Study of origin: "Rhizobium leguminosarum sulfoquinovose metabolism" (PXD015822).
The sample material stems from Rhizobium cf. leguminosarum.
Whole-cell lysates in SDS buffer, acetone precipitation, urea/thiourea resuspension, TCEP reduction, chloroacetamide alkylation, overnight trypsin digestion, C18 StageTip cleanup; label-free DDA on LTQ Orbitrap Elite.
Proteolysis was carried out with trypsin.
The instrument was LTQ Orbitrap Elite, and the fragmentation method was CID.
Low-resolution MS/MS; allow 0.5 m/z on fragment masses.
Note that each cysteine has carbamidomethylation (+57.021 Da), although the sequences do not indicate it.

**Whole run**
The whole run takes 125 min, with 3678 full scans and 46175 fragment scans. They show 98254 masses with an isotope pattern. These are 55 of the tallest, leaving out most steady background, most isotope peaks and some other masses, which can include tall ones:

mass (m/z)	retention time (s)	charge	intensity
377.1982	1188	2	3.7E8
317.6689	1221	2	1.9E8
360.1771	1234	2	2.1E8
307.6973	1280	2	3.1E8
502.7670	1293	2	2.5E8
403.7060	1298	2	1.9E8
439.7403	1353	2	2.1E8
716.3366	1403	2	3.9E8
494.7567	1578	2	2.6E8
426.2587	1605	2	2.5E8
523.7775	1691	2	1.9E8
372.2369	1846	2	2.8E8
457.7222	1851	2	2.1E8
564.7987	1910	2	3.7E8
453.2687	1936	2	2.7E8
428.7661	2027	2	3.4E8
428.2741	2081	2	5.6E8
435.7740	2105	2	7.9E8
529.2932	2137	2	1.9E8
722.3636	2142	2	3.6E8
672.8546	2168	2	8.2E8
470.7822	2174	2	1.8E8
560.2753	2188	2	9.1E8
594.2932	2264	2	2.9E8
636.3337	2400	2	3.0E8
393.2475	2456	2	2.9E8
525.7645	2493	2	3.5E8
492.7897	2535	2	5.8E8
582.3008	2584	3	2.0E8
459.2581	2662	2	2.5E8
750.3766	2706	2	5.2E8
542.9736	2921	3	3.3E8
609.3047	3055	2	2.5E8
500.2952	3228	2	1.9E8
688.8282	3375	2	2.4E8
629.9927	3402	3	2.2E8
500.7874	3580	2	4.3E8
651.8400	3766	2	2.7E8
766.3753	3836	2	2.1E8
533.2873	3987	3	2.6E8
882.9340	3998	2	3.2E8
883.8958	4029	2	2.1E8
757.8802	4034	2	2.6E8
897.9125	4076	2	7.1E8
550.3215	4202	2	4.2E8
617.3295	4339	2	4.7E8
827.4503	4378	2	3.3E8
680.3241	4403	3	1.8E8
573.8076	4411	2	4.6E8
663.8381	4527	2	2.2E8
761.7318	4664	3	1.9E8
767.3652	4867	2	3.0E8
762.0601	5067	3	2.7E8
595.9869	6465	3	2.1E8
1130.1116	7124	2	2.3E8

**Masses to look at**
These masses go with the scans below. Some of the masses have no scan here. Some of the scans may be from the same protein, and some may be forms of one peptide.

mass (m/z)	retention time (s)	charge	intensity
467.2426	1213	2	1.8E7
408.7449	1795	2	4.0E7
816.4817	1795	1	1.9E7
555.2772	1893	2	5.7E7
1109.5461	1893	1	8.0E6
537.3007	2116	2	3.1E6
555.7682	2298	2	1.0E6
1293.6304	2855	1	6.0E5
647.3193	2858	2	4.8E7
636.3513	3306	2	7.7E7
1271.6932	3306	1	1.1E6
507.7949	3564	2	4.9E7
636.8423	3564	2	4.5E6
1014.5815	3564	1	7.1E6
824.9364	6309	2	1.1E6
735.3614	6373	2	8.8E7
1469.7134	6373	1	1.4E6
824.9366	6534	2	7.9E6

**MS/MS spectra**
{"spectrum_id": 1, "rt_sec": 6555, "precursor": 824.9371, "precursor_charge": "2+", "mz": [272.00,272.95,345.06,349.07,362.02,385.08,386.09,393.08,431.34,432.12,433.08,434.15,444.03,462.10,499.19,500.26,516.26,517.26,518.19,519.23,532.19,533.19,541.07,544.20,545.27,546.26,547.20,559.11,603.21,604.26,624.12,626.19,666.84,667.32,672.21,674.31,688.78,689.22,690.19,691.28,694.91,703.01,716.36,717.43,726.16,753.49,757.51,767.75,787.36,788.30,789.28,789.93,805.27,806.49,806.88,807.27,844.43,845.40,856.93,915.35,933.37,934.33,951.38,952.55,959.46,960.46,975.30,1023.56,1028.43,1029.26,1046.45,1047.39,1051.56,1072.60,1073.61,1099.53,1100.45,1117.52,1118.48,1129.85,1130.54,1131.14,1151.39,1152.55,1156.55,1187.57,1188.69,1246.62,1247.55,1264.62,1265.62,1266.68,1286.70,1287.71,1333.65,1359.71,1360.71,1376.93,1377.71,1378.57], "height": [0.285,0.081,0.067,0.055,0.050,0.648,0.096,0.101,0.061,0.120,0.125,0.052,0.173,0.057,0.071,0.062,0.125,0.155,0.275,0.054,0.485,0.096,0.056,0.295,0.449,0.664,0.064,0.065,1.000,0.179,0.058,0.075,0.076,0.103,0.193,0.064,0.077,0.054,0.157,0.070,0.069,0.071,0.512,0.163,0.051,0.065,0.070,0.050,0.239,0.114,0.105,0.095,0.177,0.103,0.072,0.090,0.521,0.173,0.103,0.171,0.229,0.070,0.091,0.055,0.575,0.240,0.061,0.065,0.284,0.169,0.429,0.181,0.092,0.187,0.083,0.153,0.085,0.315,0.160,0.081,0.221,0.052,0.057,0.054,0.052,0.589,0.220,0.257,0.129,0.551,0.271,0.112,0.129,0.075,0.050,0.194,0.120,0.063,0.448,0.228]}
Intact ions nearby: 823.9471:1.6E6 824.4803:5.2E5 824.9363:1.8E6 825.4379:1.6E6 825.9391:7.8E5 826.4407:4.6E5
Interpreted peaks: y2 at 272.00 | b4-H2O at 345.06 | y3 at 385.08 | y3 isotope at 386.09 | b5 at 462.10 | y4 at 532.19 | y4 isotope at 533.19 | b6-H2O at 559.11 | y5 at 603.21 | y5 isotope at 604.26 | b7-H2O at 672.21 | b7 at 690.19 | b7 isotope at 691.28 | y6 at 716.36 | y6 isotope at 717.43 | y14(2+) at 767.75 | y7 or b8-H2O at 787.36 | b8 at 805.27 | y8 at 844.43 | y8 isotope at 845.40 | b10-H2O at 915.35 | b10 at 933.37 | b10 isotope at 934.33 | y9 at 959.46 | y9 isotope at 960.46 | b11-H2O at 1028.43 | b11-H2O isotope at 1029.26 | b11 at 1046.45 | b11 isotope at 1047.39 | y10 at 1072.60 | y10 isotope at 1073.61 | b12-H2O at 1099.53 | b12-H2O isotope at 1100.45 | b12 at 1117.52 | b12 isotope at 1118.48 | y11 at 1187.57 | y11 isotope at 1188.69 | b13-H2O at 1246.62 | b13-H2O isotope at 1247.55 | b13 at 1264.62 | b13 isotope at 1265.62 | y12 at 1286.70 | y12 isotope at 1287.71 | b14-H2O at 1359.71 | b14-H2O isotope at 1360.71 | b14 at 1377.71 | b14 isotope at 1378.57
Assignment: GGFTVDLDGAIAFLPR
Chance of being right: 0.99

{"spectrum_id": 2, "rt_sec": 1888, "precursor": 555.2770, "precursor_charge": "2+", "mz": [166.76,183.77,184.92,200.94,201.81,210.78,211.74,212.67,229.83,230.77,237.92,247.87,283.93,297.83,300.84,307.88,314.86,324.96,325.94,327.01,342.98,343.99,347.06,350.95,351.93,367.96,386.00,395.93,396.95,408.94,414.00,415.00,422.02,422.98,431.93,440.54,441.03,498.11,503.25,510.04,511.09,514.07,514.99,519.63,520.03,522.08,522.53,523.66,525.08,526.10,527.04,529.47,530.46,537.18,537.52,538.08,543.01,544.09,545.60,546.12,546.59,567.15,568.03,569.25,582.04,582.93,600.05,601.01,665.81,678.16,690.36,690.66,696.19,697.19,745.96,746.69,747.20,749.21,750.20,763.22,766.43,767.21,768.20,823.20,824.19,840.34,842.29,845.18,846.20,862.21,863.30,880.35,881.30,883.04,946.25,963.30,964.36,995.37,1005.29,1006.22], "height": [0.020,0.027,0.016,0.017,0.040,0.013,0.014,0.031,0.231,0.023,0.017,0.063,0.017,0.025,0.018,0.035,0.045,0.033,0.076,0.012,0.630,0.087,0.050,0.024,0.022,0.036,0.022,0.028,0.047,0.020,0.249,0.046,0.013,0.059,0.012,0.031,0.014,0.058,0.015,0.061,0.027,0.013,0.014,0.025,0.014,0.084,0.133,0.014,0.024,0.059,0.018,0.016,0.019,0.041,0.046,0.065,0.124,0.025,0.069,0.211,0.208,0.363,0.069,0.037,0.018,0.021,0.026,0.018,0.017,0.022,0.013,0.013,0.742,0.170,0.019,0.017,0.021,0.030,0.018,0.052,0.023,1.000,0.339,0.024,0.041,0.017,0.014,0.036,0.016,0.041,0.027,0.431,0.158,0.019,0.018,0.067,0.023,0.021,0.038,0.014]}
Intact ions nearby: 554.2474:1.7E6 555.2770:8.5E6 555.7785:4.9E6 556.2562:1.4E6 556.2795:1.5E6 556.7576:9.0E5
Interpreted peaks: b2 at 229.83 | b3-H2O at 324.96 | b3-NH3 at 325.94 | b3 at 342.98 | y3 at 347.06 | a4 at 386.00 | b4-H2O at 395.93 | b4-NH3 at 396.95 | b4 at 414.00 | b4 isotope at 415.00 | y8(2+) at 440.54 | y9(2+) at 498.11 | y4 at 510.04 | y4 isotope at 511.09 | b5-H2O at 525.08 | b5-NH3 at 526.10 | b5-NH3 isotope at 527.04 | b5 at 543.01 | b5 isotope at 544.09 | parent-H2O(2+) at 546.12 | y5 at 567.15 | y5 isotope at 568.03 | b6 at 600.05 | y6-H2O at 678.16 | y6 at 696.19 | y6 isotope at 697.19 | y7-H2O at 749.21 | b7 at 763.22 | y7 at 767.21 | y7 isotope at 768.20 | b8-NH3 at 845.18 | b8-NH3 isotope at 846.20 | b8 at 862.21 | y8 at 880.35 | y8 isotope at 881.30 | b9 at 963.30 | b9 isotope at 964.36 | y9 at 995.37
Assignment: NDLAEGYVTK
Chance of being right: 0.99

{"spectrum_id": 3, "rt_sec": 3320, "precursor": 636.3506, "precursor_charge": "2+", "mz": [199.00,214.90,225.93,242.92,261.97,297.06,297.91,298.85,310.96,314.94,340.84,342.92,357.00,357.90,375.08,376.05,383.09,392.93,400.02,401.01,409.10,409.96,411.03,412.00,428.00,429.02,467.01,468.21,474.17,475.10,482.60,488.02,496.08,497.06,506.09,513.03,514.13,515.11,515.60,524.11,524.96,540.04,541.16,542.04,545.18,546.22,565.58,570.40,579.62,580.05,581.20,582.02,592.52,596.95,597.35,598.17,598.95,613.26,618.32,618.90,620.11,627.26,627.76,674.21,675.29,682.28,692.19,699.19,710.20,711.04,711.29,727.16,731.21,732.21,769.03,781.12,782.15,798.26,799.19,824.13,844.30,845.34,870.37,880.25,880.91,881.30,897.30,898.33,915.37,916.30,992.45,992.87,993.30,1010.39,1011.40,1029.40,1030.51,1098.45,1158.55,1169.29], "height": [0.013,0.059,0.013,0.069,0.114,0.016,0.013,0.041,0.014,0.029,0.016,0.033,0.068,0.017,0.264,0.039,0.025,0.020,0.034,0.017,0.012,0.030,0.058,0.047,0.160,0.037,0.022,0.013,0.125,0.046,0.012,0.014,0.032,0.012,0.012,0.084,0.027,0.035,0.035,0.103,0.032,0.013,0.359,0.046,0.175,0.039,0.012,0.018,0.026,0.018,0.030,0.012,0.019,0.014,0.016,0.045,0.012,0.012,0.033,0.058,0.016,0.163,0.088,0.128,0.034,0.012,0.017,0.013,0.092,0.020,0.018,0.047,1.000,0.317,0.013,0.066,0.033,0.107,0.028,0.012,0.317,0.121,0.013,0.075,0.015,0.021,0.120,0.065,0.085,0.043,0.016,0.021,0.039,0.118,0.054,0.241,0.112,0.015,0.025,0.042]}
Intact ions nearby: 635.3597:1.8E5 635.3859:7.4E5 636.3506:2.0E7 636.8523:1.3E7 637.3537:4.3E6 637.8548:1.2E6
Interpreted peaks: a2 at 214.90 | b2 at 242.92 | y2 at 261.97 | y3 at 375.08 | y3 isotope at 376.05 | a4 at 400.02 | b4-H2O at 409.96 | b4-NH3 at 411.03 | b4 at 428.00 | b4 isotope at 429.02 | y4 at 474.17 | y4 isotope at 475.10 | a5 at 513.03 | y10(2+) at 515.11 | b5-NH3 at 524.11 | b5-NH3 isotope at 524.96 | b5 at 541.16 | b5 isotope at 542.04 | y5 at 545.18 | y5 isotope at 546.22 | y11(2+) at 579.62 | b6-NH3 at 581.20 | b6-NH3 isotope at 582.02 | b6 at 598.17 | parent-H2O(2+) at 627.26 | y6 at 674.21 | y6 isotope at 675.29 | b7-NH3 at 710.20 | b7-NH3 isotope at 711.04 | b7 at 727.16 | y7 at 731.21 | y7 isotope at 732.21 | b8-NH3 at 781.12 | b8-NH3 isotope at 782.15 | b8 at 798.26 | b8 isotope at 799.19 | y8 at 844.30 | y8 isotope at 845.34 | b9-NH3 at 880.25 | b9 at 897.30 | y9 at 915.37 | y9 isotope at 916.30 | b10-NH3 at 993.30 | b10 at 1010.39 | y10 at 1029.40 | y10 isotope at 1030.51 | y11 at 1158.55
Assignment: IENALGEAVLSR
Chance of being right: 0.99

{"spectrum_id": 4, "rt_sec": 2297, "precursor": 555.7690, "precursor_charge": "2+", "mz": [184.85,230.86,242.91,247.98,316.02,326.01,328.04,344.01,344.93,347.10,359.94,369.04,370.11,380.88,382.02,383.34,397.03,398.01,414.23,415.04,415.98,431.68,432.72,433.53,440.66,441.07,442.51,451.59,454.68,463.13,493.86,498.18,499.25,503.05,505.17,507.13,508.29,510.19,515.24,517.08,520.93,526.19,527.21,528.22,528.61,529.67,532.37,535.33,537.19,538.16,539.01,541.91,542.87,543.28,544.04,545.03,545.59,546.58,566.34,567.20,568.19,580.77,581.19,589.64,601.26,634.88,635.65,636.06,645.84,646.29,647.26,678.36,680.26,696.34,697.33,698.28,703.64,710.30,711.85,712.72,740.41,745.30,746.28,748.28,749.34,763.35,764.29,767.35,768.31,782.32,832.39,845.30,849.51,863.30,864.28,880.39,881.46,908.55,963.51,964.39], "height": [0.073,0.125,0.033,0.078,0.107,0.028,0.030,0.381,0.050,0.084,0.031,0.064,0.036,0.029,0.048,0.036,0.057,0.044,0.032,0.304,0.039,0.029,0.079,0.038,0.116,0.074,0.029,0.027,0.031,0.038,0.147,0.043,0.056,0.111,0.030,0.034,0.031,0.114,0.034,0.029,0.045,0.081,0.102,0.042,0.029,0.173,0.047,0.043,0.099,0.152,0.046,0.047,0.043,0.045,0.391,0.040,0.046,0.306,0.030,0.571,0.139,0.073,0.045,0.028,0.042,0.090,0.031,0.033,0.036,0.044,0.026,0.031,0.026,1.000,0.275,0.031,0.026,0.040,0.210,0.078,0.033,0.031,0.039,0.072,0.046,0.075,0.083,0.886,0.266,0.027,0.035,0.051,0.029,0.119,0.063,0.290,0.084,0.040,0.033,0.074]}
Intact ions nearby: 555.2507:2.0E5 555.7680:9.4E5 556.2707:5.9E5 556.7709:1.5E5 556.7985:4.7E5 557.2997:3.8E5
Compared with scan 2, the neutral mass is about 0.98 Da heavier. Shared peaks include that scan's y3, y4, y5, y6, y7, y8 and y8(2+).
Interpreted peaks: b2 at 230.86 | y2 at 247.98 | a3 at 316.02 | b3-H2O at 326.01 | b3 at 344.01 | y3 at 347.10 | b4-H2O at 397.03 | b4 at 415.04 | b4 isotope at 415.98 | y8(2+) at 440.66 | y4 at 510.19 | b5-H2O at 526.19 | b5 at 544.04 | b5 isotope at 545.03 | parent-H2O(2+) at 546.58 | y5 at 567.20 | y5 isotope at 568.19 | y6 at 696.34 | y6 isotope at 697.33 | b7-H2O at 746.28 | b7 at 764.29 | y7 at 767.35 | y7 isotope at 768.31 | b8-H2O at 845.30 | b8 at 863.30 | b8 isotope at 864.28 | y8 at 880.39 | y8 isotope at 881.46 | b9 at 964.39
Assignment: N[Deamidated]DLAEGYVTK
Chance of being right: 0.99

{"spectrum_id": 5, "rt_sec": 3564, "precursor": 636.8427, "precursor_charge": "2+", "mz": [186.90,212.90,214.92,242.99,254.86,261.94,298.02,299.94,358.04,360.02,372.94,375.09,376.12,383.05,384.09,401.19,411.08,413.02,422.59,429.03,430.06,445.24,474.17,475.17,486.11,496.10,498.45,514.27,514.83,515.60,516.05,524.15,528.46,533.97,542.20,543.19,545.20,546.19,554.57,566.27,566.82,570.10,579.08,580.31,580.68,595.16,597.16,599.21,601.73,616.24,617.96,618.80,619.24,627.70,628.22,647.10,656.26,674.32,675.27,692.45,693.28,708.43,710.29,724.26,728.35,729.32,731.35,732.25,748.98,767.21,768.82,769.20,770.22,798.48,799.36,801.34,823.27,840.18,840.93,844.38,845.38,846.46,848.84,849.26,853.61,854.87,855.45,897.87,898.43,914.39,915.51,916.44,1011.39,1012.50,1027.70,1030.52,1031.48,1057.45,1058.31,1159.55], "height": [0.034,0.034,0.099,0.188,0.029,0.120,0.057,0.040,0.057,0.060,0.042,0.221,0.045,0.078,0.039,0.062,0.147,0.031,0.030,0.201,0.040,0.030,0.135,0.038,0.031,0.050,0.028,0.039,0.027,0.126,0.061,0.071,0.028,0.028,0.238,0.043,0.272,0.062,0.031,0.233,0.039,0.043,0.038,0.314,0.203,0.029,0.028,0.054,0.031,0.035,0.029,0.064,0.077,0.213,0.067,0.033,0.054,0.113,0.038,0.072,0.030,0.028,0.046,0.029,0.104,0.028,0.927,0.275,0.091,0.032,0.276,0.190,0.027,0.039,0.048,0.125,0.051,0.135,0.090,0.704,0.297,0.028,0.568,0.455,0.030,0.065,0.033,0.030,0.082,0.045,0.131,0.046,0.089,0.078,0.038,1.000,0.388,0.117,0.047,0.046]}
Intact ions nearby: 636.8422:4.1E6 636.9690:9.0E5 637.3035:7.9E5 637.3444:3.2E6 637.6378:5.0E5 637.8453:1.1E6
Relative to scan 3, this peptide measures about 0.98 Da heavier. Recurring here: scan 3's y3, y4, y5, y6, y7, y8, y9 and y10(2+).
Interpreted peaks: a2 at 214.92 | b2 at 242.99 | y2 at 261.94 | b3 at 358.04 | y3 at 375.09 | y3 isotope at 376.12 | a4 at 401.19 | b4-H2O at 411.08 | b4 at 429.03 | b4 isotope at 430.06 | y4 at 474.17 | y4 isotope at 475.17 | a5 at 514.27 | y10(2+) at 515.60 | b5-H2O at 524.15 | b5 at 542.20 | b5 isotope at 543.19 | y5 at 545.20 | y5 isotope at 546.19 | y11(2+) at 580.31 | b6 at 599.21 | parent-H2O(2+) at 627.70 | y6-H2O at 656.26 | y6 at 674.32 | y6 isotope at 675.27 | b7-H2O at 710.29 | b7 at 728.35 | b7 isotope at 729.32 | y7 at 731.35 | y7 isotope at 732.25 | b8 at 799.36 | y8 at 844.38 | y8 isotope at 845.38 | b9 or y9-NH3 at 898.43 | y9 at 915.51 | y9 isotope at 916.44 | b10 at 1011.39 | y10 at 1030.52 | y10 isotope at 1031.48 | y11 at 1159.55
Assignment: IEN[Deamidated]ALGEAVLSR
Chance of being right: 0.99

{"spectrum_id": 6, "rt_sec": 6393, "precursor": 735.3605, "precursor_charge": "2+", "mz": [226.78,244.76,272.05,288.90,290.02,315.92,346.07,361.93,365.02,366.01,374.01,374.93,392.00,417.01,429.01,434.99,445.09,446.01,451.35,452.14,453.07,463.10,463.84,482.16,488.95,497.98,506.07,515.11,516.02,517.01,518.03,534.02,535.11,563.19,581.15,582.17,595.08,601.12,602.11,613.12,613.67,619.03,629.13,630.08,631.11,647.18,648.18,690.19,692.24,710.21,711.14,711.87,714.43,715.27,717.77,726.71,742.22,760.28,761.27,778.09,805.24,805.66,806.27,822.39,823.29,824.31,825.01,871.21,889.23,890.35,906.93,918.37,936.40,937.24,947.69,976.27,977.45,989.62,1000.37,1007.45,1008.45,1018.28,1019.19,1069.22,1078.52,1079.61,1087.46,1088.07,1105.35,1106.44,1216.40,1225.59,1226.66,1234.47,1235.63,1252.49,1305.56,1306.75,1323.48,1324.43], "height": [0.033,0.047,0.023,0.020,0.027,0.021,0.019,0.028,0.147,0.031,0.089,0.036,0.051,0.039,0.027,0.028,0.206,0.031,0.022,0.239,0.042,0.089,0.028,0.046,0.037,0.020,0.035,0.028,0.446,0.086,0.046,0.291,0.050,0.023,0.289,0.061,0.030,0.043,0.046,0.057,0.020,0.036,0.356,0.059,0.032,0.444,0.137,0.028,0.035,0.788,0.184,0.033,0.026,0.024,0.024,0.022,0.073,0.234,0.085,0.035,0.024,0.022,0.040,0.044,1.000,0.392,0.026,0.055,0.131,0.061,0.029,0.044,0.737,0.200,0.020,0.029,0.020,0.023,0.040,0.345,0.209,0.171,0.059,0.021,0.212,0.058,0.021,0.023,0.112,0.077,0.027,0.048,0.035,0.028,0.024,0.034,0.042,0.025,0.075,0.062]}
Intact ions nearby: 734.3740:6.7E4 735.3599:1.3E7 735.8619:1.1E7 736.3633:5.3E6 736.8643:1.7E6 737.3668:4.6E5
Interpreted peaks: y3 at 365.02 | y3 isotope at 366.01 | b3-H2O at 374.01 | b3 at 392.00 | b4-H2O at 445.09 | b4-H2O isotope at 446.01 | y4 at 452.14 | y4 isotope at 453.07 | b4 at 463.10 | a5 at 506.07 | b5-H2O at 516.02 | b5-H2O isotope at 517.01 | b5 at 534.02 | b5 isotope at 535.11 | y5-H2O at 563.19 | y5 at 581.15 | y5 isotope at 582.17 | b6-H2O at 629.13 | b6-H2O isotope at 630.08 | b6 at 647.18 | b6 isotope at 648.18 | y6-H2O at 692.24 | y6 at 710.21 | y6 isotope at 711.14 | b7-H2O at 742.22 | b7 at 760.28 | b7 isotope at 761.27 | y7-H2O at 805.24 | y7-NH3 at 806.27 | y7 at 823.29 | y7 isotope at 824.31 | b8-H2O at 871.21 | b8 at 889.23 | b8 isotope at 890.35 | y8-H2O at 918.37 | y8 at 936.40 | y8 isotope at 937.24 | b9-H2O at 1000.37 | y9 at 1007.45 | y9 isotope at 1008.45 | b9 at 1018.28 | b9 isotope at 1019.19 | y10 at 1078.52 | y10 isotope at 1079.61 | b10-H2O at 1087.46 | b10 at 1105.35 | b10 isotope at 1106.44 | y11 at 1225.59 | y11 isotope at 1226.66 | b11-H2O at 1234.47 | b11-H2O isotope at 1235.63 | b11 at 1252.49 | b12-H2O at 1305.56 | b12-H2O isotope at 1306.75
Assignment: EDFAALLEESFAK
Chance of being right: 0.99

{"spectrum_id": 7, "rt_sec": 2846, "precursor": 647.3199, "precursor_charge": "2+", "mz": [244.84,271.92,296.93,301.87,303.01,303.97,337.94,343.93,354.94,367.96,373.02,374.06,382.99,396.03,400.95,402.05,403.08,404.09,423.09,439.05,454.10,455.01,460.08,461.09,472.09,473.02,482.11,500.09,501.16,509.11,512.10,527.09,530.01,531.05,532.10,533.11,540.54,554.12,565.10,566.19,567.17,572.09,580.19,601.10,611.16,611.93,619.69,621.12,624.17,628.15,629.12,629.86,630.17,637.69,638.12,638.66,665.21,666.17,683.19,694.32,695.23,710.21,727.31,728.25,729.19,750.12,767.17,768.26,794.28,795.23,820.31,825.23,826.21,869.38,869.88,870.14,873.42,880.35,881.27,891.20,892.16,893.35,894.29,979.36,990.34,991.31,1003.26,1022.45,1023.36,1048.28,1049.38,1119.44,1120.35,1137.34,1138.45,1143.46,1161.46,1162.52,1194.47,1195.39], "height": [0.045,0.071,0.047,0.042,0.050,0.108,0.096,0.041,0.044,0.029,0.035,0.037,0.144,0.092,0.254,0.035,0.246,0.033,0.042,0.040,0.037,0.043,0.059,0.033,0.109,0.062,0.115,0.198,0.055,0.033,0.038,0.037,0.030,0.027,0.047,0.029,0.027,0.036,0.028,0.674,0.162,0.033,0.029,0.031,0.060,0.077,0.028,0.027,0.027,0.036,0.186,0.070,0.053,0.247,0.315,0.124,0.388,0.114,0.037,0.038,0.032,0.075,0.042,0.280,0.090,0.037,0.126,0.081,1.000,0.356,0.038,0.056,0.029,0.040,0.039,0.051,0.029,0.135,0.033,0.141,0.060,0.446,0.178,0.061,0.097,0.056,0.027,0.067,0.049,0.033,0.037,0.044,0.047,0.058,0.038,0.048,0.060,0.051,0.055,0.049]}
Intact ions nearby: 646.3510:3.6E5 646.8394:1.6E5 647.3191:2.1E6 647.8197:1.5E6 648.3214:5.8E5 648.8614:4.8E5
Interpreted peaks: b3 at 271.92 | y2 at 303.97 | a4 at 373.02 | b4-H2O at 382.99 | b4 at 400.95 | b4 isotope at 402.05 | y3 at 403.08 | y3 isotope at 404.09 | a5 at 472.09 | b5-H2O at 482.11 | b5 at 500.09 | b5 isotope at 501.16 | y4 at 566.19 | y4 isotope at 567.17 | b6-H2O at 611.16 | b6 at 629.12 | parent-H2O(2+) at 638.12 | y5 at 665.21 | y5 isotope at 666.17 | b7-H2O at 710.21 | b7 at 728.25 | b7 isotope at 729.19 | y6 at 794.28 | y6 isotope at 795.23 | b8 at 891.20 | b8 isotope at 892.16 | y7 at 893.35 | y7 isotope at 894.29 | b9 at 990.34 | b9 isotope at 991.31 | y8 at 1022.45 | y8 isotope at 1023.36 | y9-NH3 at 1120.35 | y9 at 1137.34 | y9 isotope at 1138.45 | y10 at 1194.47 | y10 isotope at 1195.39
Assignment: VGDEVEVYVER
Chance of being right: 0.99

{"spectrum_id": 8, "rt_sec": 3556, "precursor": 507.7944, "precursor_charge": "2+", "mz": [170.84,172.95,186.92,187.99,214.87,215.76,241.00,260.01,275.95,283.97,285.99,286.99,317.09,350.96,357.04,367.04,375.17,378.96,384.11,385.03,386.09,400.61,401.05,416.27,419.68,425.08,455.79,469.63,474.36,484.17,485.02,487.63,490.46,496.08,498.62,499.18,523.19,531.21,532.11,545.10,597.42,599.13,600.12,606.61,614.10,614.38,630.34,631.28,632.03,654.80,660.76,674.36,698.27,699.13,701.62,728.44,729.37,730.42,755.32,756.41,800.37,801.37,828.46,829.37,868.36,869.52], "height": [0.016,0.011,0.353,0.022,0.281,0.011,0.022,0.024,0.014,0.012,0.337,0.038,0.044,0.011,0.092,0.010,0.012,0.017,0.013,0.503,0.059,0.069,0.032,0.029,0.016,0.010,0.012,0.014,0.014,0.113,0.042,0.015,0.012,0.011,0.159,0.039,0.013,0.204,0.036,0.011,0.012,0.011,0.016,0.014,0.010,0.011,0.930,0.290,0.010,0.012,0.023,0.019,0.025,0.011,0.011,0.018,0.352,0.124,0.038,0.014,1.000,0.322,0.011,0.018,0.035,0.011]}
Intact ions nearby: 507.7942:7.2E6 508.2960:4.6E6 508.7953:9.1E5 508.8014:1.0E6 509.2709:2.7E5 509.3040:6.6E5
Interpreted peaks: a2 at 186.92 | b2 at 214.87 | y2 at 260.01 | b3 at 285.99 | y3 at 317.09 | a4 at 357.04 | b4 at 385.03 | b4 isotope at 386.09 | y8(2+) at 400.61 | y4 at 416.27 | b5 at 484.17 | b5 isotope at 485.02 | parent-H2O(2+) at 498.62 | y5 at 531.21 | y5 isotope at 532.11 | y6 at 630.34 | y6 isotope at 631.28 | b7 at 698.27 | b7 isotope at 699.13 | y7 at 729.37 | y7 isotope at 730.42 | b8 at 755.32 | b8 isotope at 756.41 | y8 at 800.37 | y8 isotope at 801.37 | b9 at 868.36 | b9 isotope at 869.52
Assignment: DVAVVDVGLK
Chance of being right: 0.99

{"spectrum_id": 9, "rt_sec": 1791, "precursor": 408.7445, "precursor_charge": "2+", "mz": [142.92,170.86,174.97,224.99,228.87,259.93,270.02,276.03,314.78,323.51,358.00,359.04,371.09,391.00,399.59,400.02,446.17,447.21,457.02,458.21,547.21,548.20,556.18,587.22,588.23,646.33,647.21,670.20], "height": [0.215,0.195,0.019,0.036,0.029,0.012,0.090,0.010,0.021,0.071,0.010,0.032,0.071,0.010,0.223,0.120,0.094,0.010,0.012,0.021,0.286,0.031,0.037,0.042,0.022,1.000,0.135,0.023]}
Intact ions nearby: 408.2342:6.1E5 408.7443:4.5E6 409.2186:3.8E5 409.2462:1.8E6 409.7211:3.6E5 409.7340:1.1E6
Interpreted peaks: a2 at 142.92 | b2 at 170.86 | b3 at 270.02 | y2 at 276.03 | y6(2+) at 323.51 | parent-H2O(2+) at 399.59 | y4 at 446.17 | y4 isotope at 447.21 | y5 at 547.21 | y5 isotope at 548.20 | y6 at 646.33 | y6 isotope at 647.21 | b7 at 670.20
Assignment: GIVTGIEK
Chance of being right: 0.99

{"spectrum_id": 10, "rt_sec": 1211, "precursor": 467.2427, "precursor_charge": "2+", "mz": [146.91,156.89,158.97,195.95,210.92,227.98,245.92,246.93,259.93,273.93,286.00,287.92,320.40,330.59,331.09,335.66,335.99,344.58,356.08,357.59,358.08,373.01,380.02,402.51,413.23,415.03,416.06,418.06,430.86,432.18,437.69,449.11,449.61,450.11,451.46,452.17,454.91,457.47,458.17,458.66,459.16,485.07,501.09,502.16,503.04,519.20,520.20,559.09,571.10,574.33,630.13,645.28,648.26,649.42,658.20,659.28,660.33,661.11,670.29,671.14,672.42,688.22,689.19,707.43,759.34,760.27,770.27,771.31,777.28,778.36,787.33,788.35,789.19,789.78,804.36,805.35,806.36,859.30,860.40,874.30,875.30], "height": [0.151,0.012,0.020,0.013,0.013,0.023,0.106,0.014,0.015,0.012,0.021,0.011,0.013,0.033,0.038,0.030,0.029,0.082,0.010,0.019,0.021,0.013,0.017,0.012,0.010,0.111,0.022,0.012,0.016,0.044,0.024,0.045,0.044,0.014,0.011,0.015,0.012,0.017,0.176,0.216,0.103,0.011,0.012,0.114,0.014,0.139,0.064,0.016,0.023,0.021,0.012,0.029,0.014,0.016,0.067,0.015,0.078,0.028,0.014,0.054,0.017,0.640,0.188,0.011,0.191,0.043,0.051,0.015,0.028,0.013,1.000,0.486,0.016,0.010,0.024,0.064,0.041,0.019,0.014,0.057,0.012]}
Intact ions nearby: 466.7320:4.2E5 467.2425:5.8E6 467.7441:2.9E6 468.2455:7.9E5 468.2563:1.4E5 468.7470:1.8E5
Interpreted peaks: y1 at 146.91 | y2 at 245.92 | b2 at 286.00 | b5(2+) at 344.58 | b3 at 415.03 | b3 isotope at 416.06 | y3 at 432.18 | parent-H2O(2+) at 458.17 | b4 at 502.16 | b4 isotope at 503.04 | y4 at 519.20 | y4 isotope at 520.20 | a5 at 660.33 | b5-NH3 at 671.14 | b5 at 688.22 | b5 isotope at 689.19 | a6 or y6-H2O at 759.34 | b6-NH3 at 770.27 | b6-NH3 isotope at 771.31 | y6 at 777.28 | y6 isotope at 778.36 | b6 at 787.33 | b6 isotope at 788.35
Assignment: REESWVK
Chance of being right: 0.99

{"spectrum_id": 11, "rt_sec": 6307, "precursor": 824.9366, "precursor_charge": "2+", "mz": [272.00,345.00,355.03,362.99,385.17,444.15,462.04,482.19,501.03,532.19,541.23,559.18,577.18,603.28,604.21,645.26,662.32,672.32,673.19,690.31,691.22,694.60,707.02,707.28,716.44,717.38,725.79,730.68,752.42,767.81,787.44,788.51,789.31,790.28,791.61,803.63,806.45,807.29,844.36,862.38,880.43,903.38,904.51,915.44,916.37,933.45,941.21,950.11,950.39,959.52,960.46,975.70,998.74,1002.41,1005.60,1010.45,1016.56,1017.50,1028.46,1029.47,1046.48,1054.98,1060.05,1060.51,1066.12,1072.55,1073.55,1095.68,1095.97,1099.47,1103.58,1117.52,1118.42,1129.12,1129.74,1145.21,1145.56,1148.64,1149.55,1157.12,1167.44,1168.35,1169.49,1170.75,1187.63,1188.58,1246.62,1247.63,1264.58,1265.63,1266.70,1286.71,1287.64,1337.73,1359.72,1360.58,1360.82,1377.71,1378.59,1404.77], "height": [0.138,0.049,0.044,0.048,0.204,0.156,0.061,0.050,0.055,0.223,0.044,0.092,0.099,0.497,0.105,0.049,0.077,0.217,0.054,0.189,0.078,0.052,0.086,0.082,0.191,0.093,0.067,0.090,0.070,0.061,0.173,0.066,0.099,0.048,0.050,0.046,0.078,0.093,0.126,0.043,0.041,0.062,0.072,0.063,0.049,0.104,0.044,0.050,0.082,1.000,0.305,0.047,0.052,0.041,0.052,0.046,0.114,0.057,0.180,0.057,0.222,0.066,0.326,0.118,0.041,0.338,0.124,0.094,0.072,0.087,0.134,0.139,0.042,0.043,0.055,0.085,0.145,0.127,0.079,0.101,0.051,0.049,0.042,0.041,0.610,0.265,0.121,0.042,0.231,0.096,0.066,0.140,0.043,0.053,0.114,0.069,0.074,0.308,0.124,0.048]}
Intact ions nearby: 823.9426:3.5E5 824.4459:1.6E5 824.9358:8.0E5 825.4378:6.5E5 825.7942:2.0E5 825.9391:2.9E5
The same precursor as scan 1, but 4 min earlier. The peaks in common include that scan's y3, y4, y5, y6, y9, y10, y11 and y12.
Interpreted peaks: y2 at 272.00 | b4 at 362.99 | y3 at 385.17 | b5-H2O at 444.15 | y4 at 532.19 | b6-H2O at 559.18 | b6 at 577.18 | y5 at 603.28 | y5 isotope at 604.21 | a7 at 662.32 | b7-H2O at 672.32 | b7-H2O isotope at 673.19 | b7 at 690.31 | b7 isotope at 691.22 | y6 at 716.44 | y6 isotope at 717.38 | y7 at 787.44 | y7 isotope at 788.51 | b9-H2O or y8 at 844.36 | b9 at 862.38 | b10-H2O at 915.44 | b10 at 933.45 | y9 at 959.52 | y9 isotope at 960.46 | b11-H2O at 1028.46 | b11-H2O isotope at 1029.47 | b11 at 1046.48 | y10 at 1072.55 | y10 isotope at 1073.55 | b12-H2O at 1099.47 | b12 at 1117.52 | b12 isotope at 1118.42 | y11 at 1187.63 | y11 isotope at 1188.58 | b13-H2O at 1246.62 | b13-H2O isotope at 1247.63 | b13 at 1264.58 | b13 isotope at 1265.63 | y12 at 1286.71 | y12 isotope at 1287.64 | b14-H2O at 1359.72 | b14-H2O isotope at 1360.58 | b14 at 1377.71 | b14 isotope at 1378.59
Assignment: GGFTVDLDGAIAFLPR
Chance of being right: 0.99

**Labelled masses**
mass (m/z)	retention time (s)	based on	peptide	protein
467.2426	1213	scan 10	REESWVK	30S ribosomal protein S1 (A0A7X0DYF1)
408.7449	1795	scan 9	GIVTGIEK	30S ribosomal protein S1 (A0A7X0DYF1)
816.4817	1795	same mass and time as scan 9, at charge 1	GIVTGIEK	30S ribosomal protein S1 (A0A7X0DYF1)
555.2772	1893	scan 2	NDLAEGYVTK	30S ribosomal protein S1 (A0A7X0DYF1)
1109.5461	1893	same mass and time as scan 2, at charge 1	NDLAEGYVTK	30S ribosomal protein S1 (A0A7X0DYF1)
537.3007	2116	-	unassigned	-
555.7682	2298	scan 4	N[Deamidated]DLAEGYVTK	30S ribosomal protein S1 (A0A7X0DYF1)
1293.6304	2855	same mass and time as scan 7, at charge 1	VGDEVEVYVER	30S ribosomal protein S1 (A0A7X0DYF1)
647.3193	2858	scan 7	VGDEVEVYVER	30S ribosomal protein S1 (A0A7X0DYF1)
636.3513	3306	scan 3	IENALGEAVLSR	30S ribosomal protein S1 (A0A7X0DYF1)
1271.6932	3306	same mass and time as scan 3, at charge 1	IENALGEAVLSR	30S ribosomal protein S1 (A0A7X0DYF1)
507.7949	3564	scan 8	DVAVVDVGLK	30S ribosomal protein S1 (A0A7X0DYF1)
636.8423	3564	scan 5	IEN[Deamidated]ALGEAVLSR	30S ribosomal protein S1 (A0A7X0DYF1)
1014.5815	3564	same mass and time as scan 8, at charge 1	DVAVVDVGLK	30S ribosomal protein S1 (A0A7X0DYF1)
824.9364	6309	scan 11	GGFTVDLDGAIAFLPR	30S ribosomal protein S1 (A0A7X0DYF1)
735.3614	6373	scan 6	EDFAALLEESFAK	30S ribosomal protein S1 (A0A7X0DYF1)
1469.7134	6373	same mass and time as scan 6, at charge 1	EDFAALLEESFAK	30S ribosomal protein S1 (A0A7X0DYF1)
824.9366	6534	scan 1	GGFTVDLDGAIAFLPR	30S ribosomal protein S1 (A0A7X0DYF1)

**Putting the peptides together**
- Scans 1, 2, 3, 4, 5, 6, 7, 8, 9, 10 and 11: 8 peptides of 30S ribosomal protein S1 (GGE66_006324, A0A7X0DYF1, Rhizobium leguminosarum). These scans cover residues 9-49, 70-92, 97-103 and 124-139 of its 567 residues.